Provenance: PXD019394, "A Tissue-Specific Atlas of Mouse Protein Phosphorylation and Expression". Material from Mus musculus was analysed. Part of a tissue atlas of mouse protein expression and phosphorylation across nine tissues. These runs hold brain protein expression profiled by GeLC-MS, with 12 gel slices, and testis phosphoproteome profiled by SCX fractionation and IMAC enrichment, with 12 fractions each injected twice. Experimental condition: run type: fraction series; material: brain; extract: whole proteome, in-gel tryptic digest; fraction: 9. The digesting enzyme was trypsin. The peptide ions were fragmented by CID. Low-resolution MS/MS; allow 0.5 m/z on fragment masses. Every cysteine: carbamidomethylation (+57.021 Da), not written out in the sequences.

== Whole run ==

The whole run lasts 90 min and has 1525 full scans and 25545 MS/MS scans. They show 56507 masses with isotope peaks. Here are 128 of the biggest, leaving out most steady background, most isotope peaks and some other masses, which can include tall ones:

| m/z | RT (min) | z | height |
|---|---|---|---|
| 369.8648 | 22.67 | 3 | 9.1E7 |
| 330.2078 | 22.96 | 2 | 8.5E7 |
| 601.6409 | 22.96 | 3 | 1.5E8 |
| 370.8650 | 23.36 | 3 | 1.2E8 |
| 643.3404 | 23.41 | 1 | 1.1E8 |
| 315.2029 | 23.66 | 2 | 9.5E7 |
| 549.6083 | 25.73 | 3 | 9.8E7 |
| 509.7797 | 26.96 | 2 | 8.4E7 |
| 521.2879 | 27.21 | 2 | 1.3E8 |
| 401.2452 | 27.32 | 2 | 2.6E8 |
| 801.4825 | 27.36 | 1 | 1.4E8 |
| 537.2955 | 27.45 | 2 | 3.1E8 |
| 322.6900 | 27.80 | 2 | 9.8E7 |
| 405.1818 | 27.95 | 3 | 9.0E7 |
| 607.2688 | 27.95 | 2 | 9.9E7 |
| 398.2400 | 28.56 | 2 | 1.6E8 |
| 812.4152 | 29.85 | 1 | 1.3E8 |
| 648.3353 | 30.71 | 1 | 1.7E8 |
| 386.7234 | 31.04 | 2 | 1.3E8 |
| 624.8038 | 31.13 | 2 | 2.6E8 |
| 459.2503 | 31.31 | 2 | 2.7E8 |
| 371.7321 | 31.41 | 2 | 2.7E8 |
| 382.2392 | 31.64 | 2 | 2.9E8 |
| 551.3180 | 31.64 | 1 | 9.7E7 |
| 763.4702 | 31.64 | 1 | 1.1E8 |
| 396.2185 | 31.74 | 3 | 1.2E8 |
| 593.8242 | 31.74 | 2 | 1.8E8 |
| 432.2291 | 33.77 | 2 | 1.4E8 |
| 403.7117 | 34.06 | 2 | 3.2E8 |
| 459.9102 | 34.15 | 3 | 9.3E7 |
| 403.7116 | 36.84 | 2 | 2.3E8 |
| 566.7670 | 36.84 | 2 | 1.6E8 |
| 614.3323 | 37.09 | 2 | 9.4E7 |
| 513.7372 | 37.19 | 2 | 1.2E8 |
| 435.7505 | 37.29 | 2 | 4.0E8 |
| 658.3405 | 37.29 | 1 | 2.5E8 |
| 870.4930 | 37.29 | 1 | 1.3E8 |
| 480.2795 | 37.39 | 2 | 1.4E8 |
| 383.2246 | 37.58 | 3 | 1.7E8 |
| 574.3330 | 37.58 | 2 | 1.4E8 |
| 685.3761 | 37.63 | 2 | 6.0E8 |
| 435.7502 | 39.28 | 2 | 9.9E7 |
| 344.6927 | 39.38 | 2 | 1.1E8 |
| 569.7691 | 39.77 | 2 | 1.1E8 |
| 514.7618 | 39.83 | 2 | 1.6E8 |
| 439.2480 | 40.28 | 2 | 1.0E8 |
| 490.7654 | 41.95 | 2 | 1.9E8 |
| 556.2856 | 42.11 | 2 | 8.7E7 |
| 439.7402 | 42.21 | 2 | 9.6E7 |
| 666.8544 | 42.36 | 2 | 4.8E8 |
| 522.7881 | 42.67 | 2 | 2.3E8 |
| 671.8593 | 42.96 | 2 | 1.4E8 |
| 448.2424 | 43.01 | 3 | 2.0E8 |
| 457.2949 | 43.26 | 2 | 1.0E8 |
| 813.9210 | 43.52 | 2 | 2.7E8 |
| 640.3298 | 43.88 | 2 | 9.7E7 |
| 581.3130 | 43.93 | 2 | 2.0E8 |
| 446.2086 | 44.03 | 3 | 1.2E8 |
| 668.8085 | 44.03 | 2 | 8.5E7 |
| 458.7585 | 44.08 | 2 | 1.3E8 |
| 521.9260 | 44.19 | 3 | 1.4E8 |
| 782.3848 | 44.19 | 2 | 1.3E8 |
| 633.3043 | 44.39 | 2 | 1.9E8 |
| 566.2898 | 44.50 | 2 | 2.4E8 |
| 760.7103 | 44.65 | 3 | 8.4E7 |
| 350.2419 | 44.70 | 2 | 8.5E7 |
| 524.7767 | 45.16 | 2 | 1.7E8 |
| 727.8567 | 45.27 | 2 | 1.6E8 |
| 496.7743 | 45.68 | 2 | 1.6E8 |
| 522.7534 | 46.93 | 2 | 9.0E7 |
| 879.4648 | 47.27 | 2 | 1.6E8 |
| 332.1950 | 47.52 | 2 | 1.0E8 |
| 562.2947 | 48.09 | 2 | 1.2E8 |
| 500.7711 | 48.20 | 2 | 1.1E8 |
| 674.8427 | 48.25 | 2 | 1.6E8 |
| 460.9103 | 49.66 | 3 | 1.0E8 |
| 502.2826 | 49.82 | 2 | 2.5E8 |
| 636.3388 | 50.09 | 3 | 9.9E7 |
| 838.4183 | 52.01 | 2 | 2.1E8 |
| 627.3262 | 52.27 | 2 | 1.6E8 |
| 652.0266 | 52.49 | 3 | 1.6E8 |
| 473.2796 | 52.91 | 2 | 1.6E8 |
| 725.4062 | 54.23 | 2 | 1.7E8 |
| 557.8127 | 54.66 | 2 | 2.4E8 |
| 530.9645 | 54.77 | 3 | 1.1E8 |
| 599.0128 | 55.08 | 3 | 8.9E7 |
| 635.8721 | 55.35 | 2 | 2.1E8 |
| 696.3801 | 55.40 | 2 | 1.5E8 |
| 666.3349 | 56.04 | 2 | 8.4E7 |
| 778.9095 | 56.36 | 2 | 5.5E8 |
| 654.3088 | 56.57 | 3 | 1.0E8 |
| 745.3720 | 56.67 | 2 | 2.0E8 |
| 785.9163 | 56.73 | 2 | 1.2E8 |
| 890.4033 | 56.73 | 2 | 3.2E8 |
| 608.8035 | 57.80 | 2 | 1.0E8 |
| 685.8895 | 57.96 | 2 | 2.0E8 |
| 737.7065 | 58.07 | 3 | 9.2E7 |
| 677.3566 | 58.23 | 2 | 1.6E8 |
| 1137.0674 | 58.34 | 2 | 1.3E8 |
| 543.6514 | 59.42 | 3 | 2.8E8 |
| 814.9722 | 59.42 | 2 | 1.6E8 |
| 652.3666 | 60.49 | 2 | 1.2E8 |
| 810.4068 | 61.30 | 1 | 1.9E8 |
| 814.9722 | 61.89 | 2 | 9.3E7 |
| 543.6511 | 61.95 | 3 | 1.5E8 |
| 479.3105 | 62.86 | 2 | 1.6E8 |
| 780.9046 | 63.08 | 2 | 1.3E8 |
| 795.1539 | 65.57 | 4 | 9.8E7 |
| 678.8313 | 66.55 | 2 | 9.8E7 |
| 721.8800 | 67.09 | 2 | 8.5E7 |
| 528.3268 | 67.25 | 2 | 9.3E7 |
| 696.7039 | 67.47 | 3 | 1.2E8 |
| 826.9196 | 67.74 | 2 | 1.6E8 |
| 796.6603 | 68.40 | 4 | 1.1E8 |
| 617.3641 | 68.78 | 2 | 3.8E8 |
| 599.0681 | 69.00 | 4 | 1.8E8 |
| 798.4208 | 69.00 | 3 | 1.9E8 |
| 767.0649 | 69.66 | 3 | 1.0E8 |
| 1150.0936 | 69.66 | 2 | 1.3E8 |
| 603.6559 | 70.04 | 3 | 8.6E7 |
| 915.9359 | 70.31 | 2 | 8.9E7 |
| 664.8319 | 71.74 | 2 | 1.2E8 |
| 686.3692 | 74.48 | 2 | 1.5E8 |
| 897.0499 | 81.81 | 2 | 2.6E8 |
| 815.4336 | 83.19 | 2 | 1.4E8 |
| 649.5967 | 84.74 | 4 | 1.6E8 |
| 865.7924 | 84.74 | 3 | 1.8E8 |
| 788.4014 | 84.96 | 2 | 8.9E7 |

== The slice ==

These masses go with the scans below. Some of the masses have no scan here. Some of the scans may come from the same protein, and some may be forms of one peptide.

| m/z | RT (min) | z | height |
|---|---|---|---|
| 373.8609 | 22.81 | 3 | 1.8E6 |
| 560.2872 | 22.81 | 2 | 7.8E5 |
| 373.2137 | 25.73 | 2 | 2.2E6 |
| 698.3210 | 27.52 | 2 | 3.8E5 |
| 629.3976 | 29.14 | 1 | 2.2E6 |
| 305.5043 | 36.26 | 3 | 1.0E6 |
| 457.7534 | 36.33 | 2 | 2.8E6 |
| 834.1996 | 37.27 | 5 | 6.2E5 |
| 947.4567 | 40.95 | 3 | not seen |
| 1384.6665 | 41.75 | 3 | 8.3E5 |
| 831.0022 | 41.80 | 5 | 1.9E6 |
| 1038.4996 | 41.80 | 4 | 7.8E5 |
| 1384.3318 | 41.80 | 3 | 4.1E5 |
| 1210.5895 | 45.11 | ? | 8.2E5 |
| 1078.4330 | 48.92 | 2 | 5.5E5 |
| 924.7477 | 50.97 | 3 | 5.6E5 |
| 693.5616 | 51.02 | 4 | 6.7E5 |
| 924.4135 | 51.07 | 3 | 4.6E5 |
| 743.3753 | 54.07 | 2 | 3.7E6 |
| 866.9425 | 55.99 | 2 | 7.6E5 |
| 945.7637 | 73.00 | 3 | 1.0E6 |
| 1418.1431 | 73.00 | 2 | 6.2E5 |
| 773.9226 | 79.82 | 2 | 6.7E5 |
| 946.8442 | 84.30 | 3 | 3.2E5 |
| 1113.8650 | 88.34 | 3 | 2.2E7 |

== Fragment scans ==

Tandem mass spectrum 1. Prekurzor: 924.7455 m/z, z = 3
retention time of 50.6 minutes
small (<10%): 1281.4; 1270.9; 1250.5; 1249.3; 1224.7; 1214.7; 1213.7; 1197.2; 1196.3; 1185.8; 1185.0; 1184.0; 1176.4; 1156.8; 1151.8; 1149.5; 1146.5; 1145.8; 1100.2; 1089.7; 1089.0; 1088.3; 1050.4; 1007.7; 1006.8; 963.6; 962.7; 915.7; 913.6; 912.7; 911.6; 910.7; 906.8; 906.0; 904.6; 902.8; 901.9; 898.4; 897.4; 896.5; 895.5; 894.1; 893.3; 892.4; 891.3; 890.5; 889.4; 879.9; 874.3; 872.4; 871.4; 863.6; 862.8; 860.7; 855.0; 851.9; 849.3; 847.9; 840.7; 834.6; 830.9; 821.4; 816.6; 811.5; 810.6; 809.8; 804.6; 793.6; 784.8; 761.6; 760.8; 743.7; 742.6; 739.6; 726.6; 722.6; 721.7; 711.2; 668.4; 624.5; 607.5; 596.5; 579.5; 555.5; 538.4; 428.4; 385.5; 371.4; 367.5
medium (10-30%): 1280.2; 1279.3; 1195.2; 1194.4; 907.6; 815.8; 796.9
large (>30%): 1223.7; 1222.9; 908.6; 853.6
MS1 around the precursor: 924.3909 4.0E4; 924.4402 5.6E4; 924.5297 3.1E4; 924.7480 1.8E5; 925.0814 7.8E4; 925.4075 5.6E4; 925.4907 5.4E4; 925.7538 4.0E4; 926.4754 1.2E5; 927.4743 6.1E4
Likeliest peptide: TLLGPDYSDEN[Deamidated]DYTHTSYNAMHVK (moderate); else TLLGPDYSDENDYTHTSYN[Deamidated]AMHVK (very weak)
From: Clavesin-1 (Clvs1, Q9D4C9), if the peptide is right
What each peak is (best match): y12++ 726.6; y20+++ 796.9; y21+++ 815.8; y22+++ 853.6; y15++ 906.0; y16++ 963.6; y17++ 1006.8; y20++ 1194.4; y21++ 1222.9; y22++ 1279.3

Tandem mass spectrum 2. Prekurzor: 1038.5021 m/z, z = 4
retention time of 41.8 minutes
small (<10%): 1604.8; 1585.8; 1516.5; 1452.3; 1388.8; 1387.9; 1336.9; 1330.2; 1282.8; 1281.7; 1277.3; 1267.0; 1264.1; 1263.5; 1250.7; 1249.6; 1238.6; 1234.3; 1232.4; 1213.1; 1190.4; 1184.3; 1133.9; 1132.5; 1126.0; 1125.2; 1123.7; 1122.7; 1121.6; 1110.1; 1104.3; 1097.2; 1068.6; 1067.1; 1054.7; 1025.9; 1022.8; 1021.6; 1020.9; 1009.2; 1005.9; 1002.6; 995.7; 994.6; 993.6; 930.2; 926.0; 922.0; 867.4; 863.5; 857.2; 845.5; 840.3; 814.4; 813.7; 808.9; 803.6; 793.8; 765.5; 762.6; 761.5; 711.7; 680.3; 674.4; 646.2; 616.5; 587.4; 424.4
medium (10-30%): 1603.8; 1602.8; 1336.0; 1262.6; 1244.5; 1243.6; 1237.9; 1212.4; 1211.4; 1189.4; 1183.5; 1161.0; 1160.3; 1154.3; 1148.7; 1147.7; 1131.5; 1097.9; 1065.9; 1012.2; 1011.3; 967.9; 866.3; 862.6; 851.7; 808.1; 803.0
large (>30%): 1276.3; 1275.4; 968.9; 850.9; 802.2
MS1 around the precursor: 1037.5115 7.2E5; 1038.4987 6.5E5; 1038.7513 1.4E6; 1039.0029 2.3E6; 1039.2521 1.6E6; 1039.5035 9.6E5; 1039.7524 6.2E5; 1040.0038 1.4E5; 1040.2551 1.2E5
Likeliest peptide: RPTEQQQPQPHHIPTSAPVYQQPQQQQMTSSYGGYK (very strong)
From: LIM and SH3 domain protein 1 (Lasp1, Q61792)
What each peak is: y5 587.4; y6 674.4; y7 761.5; y7 13C 762.6; y14++ 802.2; b21+++ 808.1; b22+++ 850.9; y8 862.6; y8 13C 863.5; y9 993.6; b19++ 1065.9; y10 1121.6; y10 13C 1122.7; b30+++ 1160.3; b21++ 1211.4; b32+++ 1243.6; y11 1249.6; y11 13C 1250.7; b33+++ 1262.6; b22++ 1275.4; b24++ 1387.9; y14 1602.8; y14 13C 1603.8

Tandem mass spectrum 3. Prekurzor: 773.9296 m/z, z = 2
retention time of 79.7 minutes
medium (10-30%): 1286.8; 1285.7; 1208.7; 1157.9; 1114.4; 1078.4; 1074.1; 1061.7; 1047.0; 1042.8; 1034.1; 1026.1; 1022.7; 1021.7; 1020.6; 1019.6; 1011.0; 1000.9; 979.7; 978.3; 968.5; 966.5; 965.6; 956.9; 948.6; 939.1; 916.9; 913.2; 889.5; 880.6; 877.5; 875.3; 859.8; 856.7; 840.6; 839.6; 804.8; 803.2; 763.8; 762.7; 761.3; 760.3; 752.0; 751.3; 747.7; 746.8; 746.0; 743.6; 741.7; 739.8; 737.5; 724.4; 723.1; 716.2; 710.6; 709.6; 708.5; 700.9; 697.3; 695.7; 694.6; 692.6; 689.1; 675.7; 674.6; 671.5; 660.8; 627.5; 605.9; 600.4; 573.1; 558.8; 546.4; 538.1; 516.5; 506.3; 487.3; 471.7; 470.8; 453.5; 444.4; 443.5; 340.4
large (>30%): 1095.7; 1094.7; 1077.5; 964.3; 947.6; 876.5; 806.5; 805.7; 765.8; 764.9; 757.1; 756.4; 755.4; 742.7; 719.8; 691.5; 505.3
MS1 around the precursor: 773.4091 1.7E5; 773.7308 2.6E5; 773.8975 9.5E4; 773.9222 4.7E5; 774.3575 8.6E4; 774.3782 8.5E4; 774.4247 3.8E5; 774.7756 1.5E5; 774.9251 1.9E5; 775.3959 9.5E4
Likeliest peptide: ILLLFAANWDQSR (strong)
From: Clavesin-1 (Clvs1, Q9D4C9)
What each peak is: b3 340.4; b4 453.5; y4 505.3; y4 13C 506.3; b5 600.4; b6 671.5; y5 691.5; b7 742.7; prec-H2O++ 764.9; y6 805.7; y6 13C 806.5; b8-NH3 839.6; b8 856.7; y7 876.5; y8 947.6; y8 13C 948.6; b9 1042.8; y9 1094.7; y9 13C 1095.7; b10 1157.9; b11 1285.7; b11 13C 1286.8

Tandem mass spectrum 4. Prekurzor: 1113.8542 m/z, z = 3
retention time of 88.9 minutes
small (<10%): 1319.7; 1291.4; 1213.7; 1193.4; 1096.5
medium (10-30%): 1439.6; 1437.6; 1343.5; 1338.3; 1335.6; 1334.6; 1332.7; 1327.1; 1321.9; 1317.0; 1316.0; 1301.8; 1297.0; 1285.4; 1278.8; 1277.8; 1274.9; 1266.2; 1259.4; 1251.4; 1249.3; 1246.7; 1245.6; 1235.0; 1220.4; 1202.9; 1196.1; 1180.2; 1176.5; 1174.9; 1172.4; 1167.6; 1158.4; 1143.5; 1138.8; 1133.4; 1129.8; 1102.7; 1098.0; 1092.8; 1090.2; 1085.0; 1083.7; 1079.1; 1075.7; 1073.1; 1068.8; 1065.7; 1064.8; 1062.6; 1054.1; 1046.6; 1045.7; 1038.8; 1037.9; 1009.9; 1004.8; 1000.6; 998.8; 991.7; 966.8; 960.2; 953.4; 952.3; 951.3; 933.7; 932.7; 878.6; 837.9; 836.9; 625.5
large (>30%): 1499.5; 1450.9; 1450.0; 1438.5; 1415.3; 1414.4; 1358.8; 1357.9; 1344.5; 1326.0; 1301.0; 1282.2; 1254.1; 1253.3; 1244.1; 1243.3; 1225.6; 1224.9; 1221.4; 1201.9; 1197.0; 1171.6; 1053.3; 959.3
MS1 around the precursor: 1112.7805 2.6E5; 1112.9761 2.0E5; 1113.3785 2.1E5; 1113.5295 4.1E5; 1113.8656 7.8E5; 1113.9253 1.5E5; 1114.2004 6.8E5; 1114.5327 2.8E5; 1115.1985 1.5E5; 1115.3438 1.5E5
Likeliest peptide: VEIVAINDPFIDLN[Deamidated]YM[Oxidation]VYMFQYDSTHGK (weak); else VEIVAINDPFIDLNYM[Oxidation]VYMFQ[Deamidated]YDSTHGK (very weak)
From: Glyceraldehyde-3-phosphate dehydrogenase (Gapdh, P16858), if the peptide is right
What each peak is (best match): b6 625.5; b9 or y15++ 951.3; b19++ 1129.8; y10 1213.7; y21++ 1301.0; y22++ 1357.9; y24++ or b24++ 1450.0

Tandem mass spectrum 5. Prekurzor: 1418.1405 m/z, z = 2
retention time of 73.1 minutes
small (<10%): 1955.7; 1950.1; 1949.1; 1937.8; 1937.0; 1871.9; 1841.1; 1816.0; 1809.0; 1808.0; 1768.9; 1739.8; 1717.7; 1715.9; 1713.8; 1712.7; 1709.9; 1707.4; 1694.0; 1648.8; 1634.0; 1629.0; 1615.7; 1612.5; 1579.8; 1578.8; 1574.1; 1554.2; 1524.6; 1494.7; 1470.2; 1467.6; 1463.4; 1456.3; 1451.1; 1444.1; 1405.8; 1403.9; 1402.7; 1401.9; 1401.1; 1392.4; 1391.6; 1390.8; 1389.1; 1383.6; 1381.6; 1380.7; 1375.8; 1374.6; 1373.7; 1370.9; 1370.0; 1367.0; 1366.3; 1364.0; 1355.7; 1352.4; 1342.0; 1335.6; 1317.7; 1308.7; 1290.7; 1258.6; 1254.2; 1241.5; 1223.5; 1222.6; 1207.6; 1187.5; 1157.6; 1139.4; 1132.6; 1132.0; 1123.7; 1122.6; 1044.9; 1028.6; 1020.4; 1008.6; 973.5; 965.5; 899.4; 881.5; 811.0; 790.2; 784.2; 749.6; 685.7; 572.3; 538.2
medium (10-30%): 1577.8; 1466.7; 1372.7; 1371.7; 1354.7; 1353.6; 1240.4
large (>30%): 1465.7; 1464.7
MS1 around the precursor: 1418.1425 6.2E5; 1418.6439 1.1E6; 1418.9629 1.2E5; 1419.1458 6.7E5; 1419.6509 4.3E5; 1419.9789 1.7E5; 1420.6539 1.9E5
Likeliest peptide: TIDDEPVEETEIPCEISELYDNPK (strong)
From: Opalin (Opalin, Q7M750)
What each peak is: y6 749.6; b8-H2O 881.5; b8 899.4; y8 965.5; b9 1028.6; y10 1207.6; b11-H2O 1240.4; b11-H2O 13C 1241.5; b11 1258.6; b12-H2O 1353.6; b12-H2O 13C 1354.7; b12 1371.7; b12 13C 1372.7; y12 1464.7; y12 13C 1465.7; y13 1577.8; y13 13C 1578.8; b15-H2O 1739.8; y15 1808.0; y15 13C 1809.0; y16 1937.0; y16 13C 1937.8

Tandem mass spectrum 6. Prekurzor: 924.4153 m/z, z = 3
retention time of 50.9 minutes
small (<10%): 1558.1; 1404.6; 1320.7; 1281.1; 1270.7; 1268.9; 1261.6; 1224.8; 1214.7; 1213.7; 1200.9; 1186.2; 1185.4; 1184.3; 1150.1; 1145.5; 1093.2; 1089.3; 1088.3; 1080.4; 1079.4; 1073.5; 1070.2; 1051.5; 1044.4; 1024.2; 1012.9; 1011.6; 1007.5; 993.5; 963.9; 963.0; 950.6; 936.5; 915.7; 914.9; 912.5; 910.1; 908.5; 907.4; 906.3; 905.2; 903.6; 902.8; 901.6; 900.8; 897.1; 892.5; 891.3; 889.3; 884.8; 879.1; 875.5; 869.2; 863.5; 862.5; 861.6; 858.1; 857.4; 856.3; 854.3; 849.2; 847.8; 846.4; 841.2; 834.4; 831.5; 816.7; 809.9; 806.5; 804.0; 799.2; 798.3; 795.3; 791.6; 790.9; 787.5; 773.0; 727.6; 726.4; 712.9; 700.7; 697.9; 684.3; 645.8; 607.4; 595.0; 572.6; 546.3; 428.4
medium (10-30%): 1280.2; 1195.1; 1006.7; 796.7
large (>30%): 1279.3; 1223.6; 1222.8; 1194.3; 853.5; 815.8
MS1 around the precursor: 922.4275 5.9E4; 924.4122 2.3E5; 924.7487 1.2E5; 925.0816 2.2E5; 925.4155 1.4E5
Likeliest peptide: TLLGPDYSDENDYTHTSYNAMHVK (very strong)
From: Clavesin-1 (Clvs1, Q9D4C9)
What each peak is: y20+++ 796.7; y21+++ 815.8; y22+++ 853.5; y7 862.5; y7 13C 863.5; y16++ 963.0; y17++ 1006.7; y18++ 1088.3; y19++ 1145.5; y20++ 1194.3; y21++ 1222.8; y22++ 1279.3

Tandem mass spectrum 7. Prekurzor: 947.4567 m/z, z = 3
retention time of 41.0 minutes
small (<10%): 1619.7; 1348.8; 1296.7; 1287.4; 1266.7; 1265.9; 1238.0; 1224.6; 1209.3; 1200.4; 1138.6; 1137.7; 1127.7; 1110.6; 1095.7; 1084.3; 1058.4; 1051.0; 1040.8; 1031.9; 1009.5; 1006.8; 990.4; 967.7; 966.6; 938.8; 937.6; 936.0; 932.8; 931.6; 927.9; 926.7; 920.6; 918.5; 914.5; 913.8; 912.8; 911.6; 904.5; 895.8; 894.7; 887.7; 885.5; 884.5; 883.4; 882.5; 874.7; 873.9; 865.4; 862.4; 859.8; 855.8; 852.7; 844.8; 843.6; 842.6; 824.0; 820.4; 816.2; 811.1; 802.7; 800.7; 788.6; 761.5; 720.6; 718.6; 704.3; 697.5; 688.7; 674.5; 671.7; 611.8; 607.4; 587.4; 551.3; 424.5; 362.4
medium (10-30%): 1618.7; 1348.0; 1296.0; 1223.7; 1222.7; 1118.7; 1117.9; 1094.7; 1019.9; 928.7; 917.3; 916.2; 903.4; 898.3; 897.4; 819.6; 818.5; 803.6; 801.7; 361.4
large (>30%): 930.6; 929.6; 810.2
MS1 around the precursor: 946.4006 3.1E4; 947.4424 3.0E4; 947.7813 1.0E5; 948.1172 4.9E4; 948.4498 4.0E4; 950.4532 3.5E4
Compared with scan 2, the neutral mass is about 1310.63 Da lighter. Shared peaks include that scan's y5, y6 and y8.
Likeliest peptide: HIPTSAPVYQQPQQQQM[Oxidation]TSSYGGYK (strong)
From: LIM and SH3 domain protein 1 (Lasp1, Q61792)
What each peak is: y5 587.4; b6 607.4; y6 674.5; y12++ 697.5; b14++ 788.6; b8 803.6; y14++ 810.2; b15++ 852.7; y8 862.4; y15++ 873.9; b9 966.6; b9 13C 967.7; y9 1009.5; y17++ 1019.9; b18++ 1040.8; b10 1094.7; b10 13C 1095.7; y19++ 1117.9; b20++ 1127.7; y10 1137.7; y10 13C 1138.6; b21++ 1209.3; b11 1222.7; b11 13C 1223.7; y23++ 1296.0; b24++ 1348.0; y14 1618.7; y14 13C 1619.7

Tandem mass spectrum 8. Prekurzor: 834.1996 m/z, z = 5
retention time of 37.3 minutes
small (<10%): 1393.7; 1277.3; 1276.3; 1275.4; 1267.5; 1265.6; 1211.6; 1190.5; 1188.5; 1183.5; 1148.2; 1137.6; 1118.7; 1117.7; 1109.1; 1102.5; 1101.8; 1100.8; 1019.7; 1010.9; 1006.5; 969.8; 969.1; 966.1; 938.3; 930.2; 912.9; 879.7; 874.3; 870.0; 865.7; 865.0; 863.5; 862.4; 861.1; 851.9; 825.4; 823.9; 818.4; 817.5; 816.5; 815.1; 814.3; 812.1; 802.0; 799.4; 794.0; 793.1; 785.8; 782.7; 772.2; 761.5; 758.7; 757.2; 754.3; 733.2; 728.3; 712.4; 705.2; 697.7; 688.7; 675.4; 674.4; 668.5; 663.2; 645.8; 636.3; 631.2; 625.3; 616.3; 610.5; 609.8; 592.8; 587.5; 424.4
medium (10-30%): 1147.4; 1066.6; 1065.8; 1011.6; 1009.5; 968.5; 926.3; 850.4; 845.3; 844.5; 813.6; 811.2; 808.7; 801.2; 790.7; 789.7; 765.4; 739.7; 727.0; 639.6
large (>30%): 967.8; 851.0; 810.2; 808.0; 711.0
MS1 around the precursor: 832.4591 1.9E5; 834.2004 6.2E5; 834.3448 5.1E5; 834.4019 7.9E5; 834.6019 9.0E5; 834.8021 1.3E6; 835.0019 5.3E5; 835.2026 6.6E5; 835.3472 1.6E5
Against scan 2, the neutral mass is about 15.98 Da heavier. The peaks in common include that scan's b19++, b21+++, y6 and y8. Moved by the same mass, divided by the ion's charge: scan 2's y9 to 1009.5, y11 to 1265.6, y14++ to 810.2.
Likeliest peptide: RPTEQQQPQPHHIPTSAPVYQQPQQQQM[Oxidation]TSSYGGYK (very strong)
From: LIM and SH3 domain protein 1 (Lasp1, Q61792)
What each peak is: y6 674.4; y6 13C 675.4; b19+++ 711.0; b20+++ 765.4; b13++ 789.7; b21+++ 808.0; y14++ 810.2; b7-H2O or b22+++ 850.4; y8 862.4; y8 13C 863.5; b17++ 967.8; y9 1009.5; y17++ or y27-H2O+++ 1019.7; b19++ 1065.8; y19++ 1117.7; b20++ 1147.4; b10 1190.5; y11 1265.6; y12 1393.7

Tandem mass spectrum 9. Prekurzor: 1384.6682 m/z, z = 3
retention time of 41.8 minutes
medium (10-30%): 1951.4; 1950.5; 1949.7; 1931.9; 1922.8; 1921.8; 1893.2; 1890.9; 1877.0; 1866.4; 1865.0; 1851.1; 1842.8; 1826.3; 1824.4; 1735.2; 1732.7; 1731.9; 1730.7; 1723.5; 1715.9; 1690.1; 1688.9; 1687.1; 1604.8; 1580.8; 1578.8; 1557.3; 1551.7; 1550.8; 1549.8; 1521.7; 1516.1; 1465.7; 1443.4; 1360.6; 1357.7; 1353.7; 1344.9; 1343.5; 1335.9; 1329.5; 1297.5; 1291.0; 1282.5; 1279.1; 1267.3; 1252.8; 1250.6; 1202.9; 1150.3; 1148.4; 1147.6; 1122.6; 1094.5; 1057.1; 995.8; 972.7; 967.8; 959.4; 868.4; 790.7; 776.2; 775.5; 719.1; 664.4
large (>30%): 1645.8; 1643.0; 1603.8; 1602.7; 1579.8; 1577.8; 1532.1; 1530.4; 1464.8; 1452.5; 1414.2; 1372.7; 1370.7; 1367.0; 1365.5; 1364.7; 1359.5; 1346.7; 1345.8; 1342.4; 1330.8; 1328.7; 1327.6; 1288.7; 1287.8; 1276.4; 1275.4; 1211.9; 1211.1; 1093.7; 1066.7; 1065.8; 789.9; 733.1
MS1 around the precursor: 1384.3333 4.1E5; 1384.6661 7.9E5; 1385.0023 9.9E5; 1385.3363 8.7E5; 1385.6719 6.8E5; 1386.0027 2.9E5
Likeliest peptide: RPTEQQQPQPHHIPTSAPVYQQPQQQQ[Deamidated]MTSSYGGYK (very weak); else RPTEQQQPQ[Deamidated]PHHIPTSAPVYQQPQQQQMTSSYGGYK (very weak); else RPTEQQQPQPHHIPTSAPVYQQPQQQ[Deamidated]QMTSSYGGYK (very weak); else RPTEQQQPQPHHIPTSAPVYQQ[Deamidated]PQQQQMTSSYGGYK (very weak)
From: LIM and SH3 domain protein 1 (Lasp1, Q61792), if the peptide is right
What each peak is (best match): b11++ 664.4; b12++ 733.1; b7 868.4; b17++ 967.8; b19++ 1065.8; b9 1093.7; y10 1122.6; b20++ 1147.6; b21++ 1211.1; y11 1250.6; b22++ 1275.4; b11 1327.6; b11 13C 1328.7; y24++ 1344.9; b12 1464.8; b12 13C 1465.7; b26++ 1516.1; y27++ 1530.4; b13 1577.8; b13 13C 1578.8; y29++ 1643.0; b28++ 1645.8; y15 1731.9; y15 13C 1732.7; y16-NH3 1842.8; b32++ 1865.0

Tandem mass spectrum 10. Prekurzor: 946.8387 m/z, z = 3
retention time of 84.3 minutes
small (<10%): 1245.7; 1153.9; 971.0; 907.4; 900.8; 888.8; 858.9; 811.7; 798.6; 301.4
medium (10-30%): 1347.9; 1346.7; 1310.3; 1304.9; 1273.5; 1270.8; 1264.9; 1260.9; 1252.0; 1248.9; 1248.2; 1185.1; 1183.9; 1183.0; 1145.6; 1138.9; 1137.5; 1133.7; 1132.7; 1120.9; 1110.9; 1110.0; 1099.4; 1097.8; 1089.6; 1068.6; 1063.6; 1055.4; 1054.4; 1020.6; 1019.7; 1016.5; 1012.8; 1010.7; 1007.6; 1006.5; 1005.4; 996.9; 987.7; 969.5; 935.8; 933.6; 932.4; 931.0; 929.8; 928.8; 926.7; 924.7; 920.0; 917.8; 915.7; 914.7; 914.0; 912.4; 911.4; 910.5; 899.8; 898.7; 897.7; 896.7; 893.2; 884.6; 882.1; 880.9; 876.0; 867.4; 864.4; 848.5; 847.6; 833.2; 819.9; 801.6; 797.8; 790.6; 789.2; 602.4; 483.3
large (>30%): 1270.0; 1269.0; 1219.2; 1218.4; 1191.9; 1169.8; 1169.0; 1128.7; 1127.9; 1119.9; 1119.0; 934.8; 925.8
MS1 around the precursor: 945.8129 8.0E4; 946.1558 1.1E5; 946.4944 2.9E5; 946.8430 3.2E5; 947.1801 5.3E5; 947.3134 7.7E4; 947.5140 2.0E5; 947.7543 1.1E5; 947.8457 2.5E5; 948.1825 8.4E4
Likeliest peptide: MVLLQGGEALPFSHLILATGSTGPFPGK (strong)
From: Ferroptosis suppressor protein 1 (Aifm2, Q8BUE4)
What each peak is: y3 301.4; y6 602.4; y8 790.6; b15++ 797.8; y9 847.6; y9 13C 848.5; y19++ 971.0; b19++ 996.9; y20++ 1006.5; y11 1019.7; y11 13C 1020.6; b21++ 1068.6; y22++ 1099.4; y23++ 1127.9; y12 1132.7; y12 13C 1133.7; y24++ 1191.9; y13 1245.7; y25++ 1248.2; b25++ 1270.0; y26++ 1304.9

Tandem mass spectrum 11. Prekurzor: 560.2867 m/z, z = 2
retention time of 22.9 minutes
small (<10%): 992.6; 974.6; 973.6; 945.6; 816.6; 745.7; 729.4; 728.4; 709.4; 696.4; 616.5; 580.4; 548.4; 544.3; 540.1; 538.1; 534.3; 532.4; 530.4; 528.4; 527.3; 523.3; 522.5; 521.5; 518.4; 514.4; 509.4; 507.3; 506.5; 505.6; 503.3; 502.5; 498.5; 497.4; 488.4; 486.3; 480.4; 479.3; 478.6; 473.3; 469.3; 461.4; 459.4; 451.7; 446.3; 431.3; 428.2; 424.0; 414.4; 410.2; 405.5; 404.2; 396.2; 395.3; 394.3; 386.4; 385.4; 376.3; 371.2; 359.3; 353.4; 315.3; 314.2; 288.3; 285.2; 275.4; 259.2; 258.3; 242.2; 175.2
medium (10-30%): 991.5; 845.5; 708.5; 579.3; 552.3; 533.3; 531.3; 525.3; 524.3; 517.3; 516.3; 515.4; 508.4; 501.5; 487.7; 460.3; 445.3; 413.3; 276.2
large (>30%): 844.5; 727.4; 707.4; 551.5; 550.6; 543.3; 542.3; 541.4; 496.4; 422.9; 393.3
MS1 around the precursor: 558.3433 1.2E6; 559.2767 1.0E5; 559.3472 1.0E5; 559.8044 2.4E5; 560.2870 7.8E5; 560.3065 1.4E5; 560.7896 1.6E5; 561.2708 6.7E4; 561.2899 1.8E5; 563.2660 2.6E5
Likeliest peptide: KFHQADAFR (very strong)
From: Clavesin-1 (Clvs1, Q9D4C9)
What each peak is: y1 175.2; b2-H2O 258.3; b2 276.2; y3-NH3 376.3; a3 385.4; y3 393.3; y3 13C 394.3; b3-H2O 395.3; b3 413.3; y7++ 422.9; y8++ 496.4; y4 508.4; y4 13C 509.4; b4-H2O 523.3; b4-NH3 524.3; b4 541.4; prec-H2O++ 551.5; y5 579.3; y5 13C 580.4; y6 707.4; y6 13C 708.5; b6 727.4; b6 13C 728.4; y7 844.5; y7 13C 845.5; b8 945.6; y8-H2O 973.6; y8 991.5; y8 13C 992.6

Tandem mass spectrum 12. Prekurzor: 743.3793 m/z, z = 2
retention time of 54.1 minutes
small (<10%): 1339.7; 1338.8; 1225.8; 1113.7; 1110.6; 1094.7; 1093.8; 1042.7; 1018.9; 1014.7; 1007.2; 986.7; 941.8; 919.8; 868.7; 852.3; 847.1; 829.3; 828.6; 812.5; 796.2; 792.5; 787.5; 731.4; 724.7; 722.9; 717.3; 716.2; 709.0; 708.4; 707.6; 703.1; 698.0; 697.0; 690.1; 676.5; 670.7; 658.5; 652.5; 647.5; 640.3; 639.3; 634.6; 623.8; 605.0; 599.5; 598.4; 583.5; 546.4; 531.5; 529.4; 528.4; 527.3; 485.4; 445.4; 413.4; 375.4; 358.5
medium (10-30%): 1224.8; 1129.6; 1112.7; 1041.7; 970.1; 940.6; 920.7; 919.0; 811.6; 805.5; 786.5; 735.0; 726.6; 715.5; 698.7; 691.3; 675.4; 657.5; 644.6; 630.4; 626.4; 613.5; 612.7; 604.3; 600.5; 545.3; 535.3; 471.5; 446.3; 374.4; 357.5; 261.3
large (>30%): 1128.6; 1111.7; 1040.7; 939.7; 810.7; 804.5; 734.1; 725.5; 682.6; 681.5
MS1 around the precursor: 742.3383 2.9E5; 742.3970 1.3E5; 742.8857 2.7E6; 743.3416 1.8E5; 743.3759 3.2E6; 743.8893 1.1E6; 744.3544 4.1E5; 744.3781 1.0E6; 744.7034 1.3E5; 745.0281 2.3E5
Likeliest peptide: MEIATEEPLNPIK as its M+1 isotope (strong)
From: Inorganic pyrophosphatase 2, mitochondrial (Ppa2, Q91VM9)
What each peak is: b2 261.3; y3 357.5; y3 13C 358.5; b3 374.4; b3 13C 375.4; b4 445.4; y4 471.5; b5 546.4; b6-H2O 657.5; b6-H2O 13C 658.5; b6 675.4; b6 13C 676.5; y6 681.5; y6 13C 682.6; prec-H2O++ 734.1; b7-H2O 786.5; b7-H2O 13C 787.5; y7-H2O 792.5; b7 804.5; b7 13C 805.5; y7 810.7; y7 13C 811.6; y8 939.7; y8 13C 940.6; b9 1014.7; y9 1040.7; y9 13C 1041.7; y10-H2O 1093.8; b10-H2O 1110.6; y10 1111.7; y10 13C 1112.7; b10 1128.6; b10 13C 1129.6; y11 1224.8; b12 1338.8; b12 13C 1339.7

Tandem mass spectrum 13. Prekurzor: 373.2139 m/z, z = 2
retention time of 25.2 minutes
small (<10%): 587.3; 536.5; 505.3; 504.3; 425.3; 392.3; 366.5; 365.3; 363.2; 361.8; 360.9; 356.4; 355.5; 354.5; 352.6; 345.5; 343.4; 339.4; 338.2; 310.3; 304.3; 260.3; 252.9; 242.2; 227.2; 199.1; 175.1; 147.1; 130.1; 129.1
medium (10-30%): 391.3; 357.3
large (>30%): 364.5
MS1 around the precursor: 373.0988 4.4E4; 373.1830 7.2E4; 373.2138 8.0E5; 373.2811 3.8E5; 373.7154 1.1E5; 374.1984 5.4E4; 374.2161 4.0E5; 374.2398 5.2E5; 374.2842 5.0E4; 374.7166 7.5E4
Likeliest peptide: unidentified

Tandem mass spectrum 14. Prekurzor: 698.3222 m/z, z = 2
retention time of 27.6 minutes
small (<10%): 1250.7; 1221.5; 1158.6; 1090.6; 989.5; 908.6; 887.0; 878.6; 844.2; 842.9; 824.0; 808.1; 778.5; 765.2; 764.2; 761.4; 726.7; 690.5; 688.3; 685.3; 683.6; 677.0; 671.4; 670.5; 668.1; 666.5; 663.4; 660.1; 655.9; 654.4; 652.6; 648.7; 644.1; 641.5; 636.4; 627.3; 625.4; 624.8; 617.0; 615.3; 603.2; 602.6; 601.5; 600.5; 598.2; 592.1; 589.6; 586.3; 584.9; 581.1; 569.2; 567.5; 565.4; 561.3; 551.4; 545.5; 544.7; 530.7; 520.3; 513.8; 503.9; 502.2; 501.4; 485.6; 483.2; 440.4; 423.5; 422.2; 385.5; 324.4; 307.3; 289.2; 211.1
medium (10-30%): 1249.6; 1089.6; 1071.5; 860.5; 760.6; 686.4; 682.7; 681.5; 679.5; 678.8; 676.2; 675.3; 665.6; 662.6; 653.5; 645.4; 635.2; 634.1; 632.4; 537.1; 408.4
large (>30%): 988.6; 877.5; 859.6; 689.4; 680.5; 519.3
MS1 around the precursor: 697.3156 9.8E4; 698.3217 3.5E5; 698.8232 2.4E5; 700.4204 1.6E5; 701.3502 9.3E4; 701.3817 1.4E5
Likeliest peptide: RSCDLAGVETCK (very strong)
From: Leucine carboxyl methyltransferase 1 (Lcmt1, A2RTH5)
What each peak is: y2 307.3; y3 408.4; b4-H2O 501.4; b4-NH3 502.2; b4 519.3; b5-NH3 615.3; b5 632.4; y5 636.4; y6-H2O or a6 675.3; b6-NH3 686.4; prec-H2O++ 689.4; b7 760.6; b7 13C 761.4; b8 859.6; b8 13C 860.5; y8 877.5; y8 13C 878.6; b9 988.6; b9 13C 989.5; b10-H2O 1071.5; b10 1089.6; b10 13C 1090.6; b11 1249.6; b11 13C 1250.7

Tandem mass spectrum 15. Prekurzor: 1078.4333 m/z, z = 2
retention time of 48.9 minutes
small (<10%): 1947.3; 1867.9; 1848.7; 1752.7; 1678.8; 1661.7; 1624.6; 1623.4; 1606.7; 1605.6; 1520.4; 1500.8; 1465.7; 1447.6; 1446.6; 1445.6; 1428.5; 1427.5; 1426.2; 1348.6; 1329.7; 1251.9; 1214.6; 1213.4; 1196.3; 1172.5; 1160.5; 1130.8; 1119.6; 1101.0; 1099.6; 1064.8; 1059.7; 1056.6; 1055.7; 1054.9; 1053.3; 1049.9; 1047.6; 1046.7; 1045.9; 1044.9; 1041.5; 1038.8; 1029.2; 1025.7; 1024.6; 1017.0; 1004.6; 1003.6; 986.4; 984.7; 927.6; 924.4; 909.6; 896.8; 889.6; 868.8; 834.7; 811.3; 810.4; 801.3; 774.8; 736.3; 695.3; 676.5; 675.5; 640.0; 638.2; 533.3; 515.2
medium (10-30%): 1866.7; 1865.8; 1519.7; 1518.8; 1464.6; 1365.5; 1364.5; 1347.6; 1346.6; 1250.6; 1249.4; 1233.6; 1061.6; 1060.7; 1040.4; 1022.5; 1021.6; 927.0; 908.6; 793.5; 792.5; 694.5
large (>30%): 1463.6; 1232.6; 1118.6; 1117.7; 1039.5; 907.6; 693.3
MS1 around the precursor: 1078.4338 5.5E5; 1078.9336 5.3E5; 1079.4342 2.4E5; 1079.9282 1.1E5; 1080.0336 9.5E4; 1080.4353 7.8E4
Likeliest peptide: unknown

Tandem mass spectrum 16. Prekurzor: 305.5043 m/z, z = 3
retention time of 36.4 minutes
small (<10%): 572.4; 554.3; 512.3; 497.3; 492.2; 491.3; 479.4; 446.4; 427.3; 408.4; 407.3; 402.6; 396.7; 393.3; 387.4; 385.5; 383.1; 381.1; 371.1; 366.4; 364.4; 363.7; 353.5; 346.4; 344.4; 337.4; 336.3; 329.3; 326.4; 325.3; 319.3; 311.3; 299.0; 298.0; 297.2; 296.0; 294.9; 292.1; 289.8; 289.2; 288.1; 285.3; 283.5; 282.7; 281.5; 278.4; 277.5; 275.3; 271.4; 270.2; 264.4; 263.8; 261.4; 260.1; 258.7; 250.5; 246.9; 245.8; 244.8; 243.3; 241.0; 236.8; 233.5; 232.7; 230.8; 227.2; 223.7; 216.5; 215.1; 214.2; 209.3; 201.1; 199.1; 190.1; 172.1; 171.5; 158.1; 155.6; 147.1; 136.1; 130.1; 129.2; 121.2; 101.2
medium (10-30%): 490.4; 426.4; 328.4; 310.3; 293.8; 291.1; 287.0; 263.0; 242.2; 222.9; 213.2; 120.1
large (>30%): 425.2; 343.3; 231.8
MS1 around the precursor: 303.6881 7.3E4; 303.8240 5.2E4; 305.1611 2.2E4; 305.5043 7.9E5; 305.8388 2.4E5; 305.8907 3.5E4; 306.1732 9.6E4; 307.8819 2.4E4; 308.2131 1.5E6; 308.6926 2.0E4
Likeliest peptide: KLTFDYK (very strong)
From: Serine/threonine-protein phosphatase 2A activator (Ptpa, P58389)
What each peak is: imm. F 120.1; y1-H2O 129.2; imm. Y 136.1; y1 147.1; y3++ 213.2; b4-H2O++ 236.8; b2 242.2; b4++ 245.8; y4++ 287.0; y2 310.3; y5-H2O++ 328.4; y5++ 337.4; b3 343.3; y3 425.2; y3 13C 426.4; b4 490.4; b4 13C 491.3

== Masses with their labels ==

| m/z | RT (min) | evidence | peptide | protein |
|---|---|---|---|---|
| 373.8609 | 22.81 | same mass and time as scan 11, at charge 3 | KFHQADAFR | Clvs1 |
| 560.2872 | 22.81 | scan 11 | KFHQADAFR | Clvs1 |
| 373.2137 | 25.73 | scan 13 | unlabelled | - |
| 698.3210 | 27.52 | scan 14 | RSCDLAGVETCK | Lcmt1 |
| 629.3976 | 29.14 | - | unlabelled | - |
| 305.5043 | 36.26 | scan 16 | KLTFDYK | Ptpa |
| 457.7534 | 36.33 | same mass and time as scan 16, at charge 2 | KLTFDYK | Ptpa |
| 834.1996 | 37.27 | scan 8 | RPTEQQQPQPHHIPTSAPVYQQPQQQQM[Oxidation]TSSYGGYK | Lasp1 |
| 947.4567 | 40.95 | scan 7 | HIPTSAPVYQQPQQQQM[Oxidation]TSSYGGYK | Lasp1 |
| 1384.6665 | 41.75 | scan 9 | RPTEQQQPQPHHIPTSAPVYQQPQQQQ[Deamidated]MTSSYGGYK (only a guess) | Lasp1, if the peptide is right |
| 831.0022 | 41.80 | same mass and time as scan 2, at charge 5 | RPTEQQQPQPHHIPTSAPVYQQPQQQQMTSSYGGYK | Lasp1 |
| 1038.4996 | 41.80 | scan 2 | RPTEQQQPQPHHIPTSAPVYQQPQQQQMTSSYGGYK | Lasp1 |
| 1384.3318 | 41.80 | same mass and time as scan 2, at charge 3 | RPTEQQQPQPHHIPTSAPVYQQPQQQQMTSSYGGYK | Lasp1 |
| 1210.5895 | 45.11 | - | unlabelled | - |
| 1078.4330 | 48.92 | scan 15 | unlabelled | - |
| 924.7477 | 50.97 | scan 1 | TLLGPDYSDEN[Deamidated]DYTHTSYNAMHVK (uncertain) | Clvs1, if the peptide is right |
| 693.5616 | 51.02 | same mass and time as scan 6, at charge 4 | TLLGPDYSDENDYTHTSYNAMHVK | Clvs1 |
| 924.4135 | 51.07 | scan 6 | TLLGPDYSDENDYTHTSYNAMHVK | Clvs1 |
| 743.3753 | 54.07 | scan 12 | MEIATEEPLNPIK as its M+1 isotope | Ppa2 |
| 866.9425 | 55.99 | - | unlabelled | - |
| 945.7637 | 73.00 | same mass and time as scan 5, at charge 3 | TIDDEPVEETEIPCEISELYDNPK | Opalin |
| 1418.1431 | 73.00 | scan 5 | TIDDEPVEETEIPCEISELYDNPK | Opalin |
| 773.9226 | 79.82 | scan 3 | ILLLFAANWDQSR | Clvs1 |
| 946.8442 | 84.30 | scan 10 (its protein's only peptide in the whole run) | MVLLQGGEALPFSHLILATGSTGPFPGK | Aifm2 (rests on one peptide) |
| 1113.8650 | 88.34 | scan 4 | VEIVAINDPFIDLN[Deamidated]YM[Oxidation]VYMFQYDSTHGK (only a guess) | Gapdh, if the peptide is right |

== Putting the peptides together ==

- Scans 2, 7 and 8: 2 peptides of LIM and SH3 domain protein 1 (Lasp1, Q61792). These scans cover residues 154-189 of its 263 residues. Scan 9 may belong here too.
- Scans 3, 6 and 11: 3 peptides of Clavesin-1 (Clvs1, Q9D4C9). These scans cover residues 84-92, 140-152 and 286-309 of its 354 residues. Scan 1 may belong here too.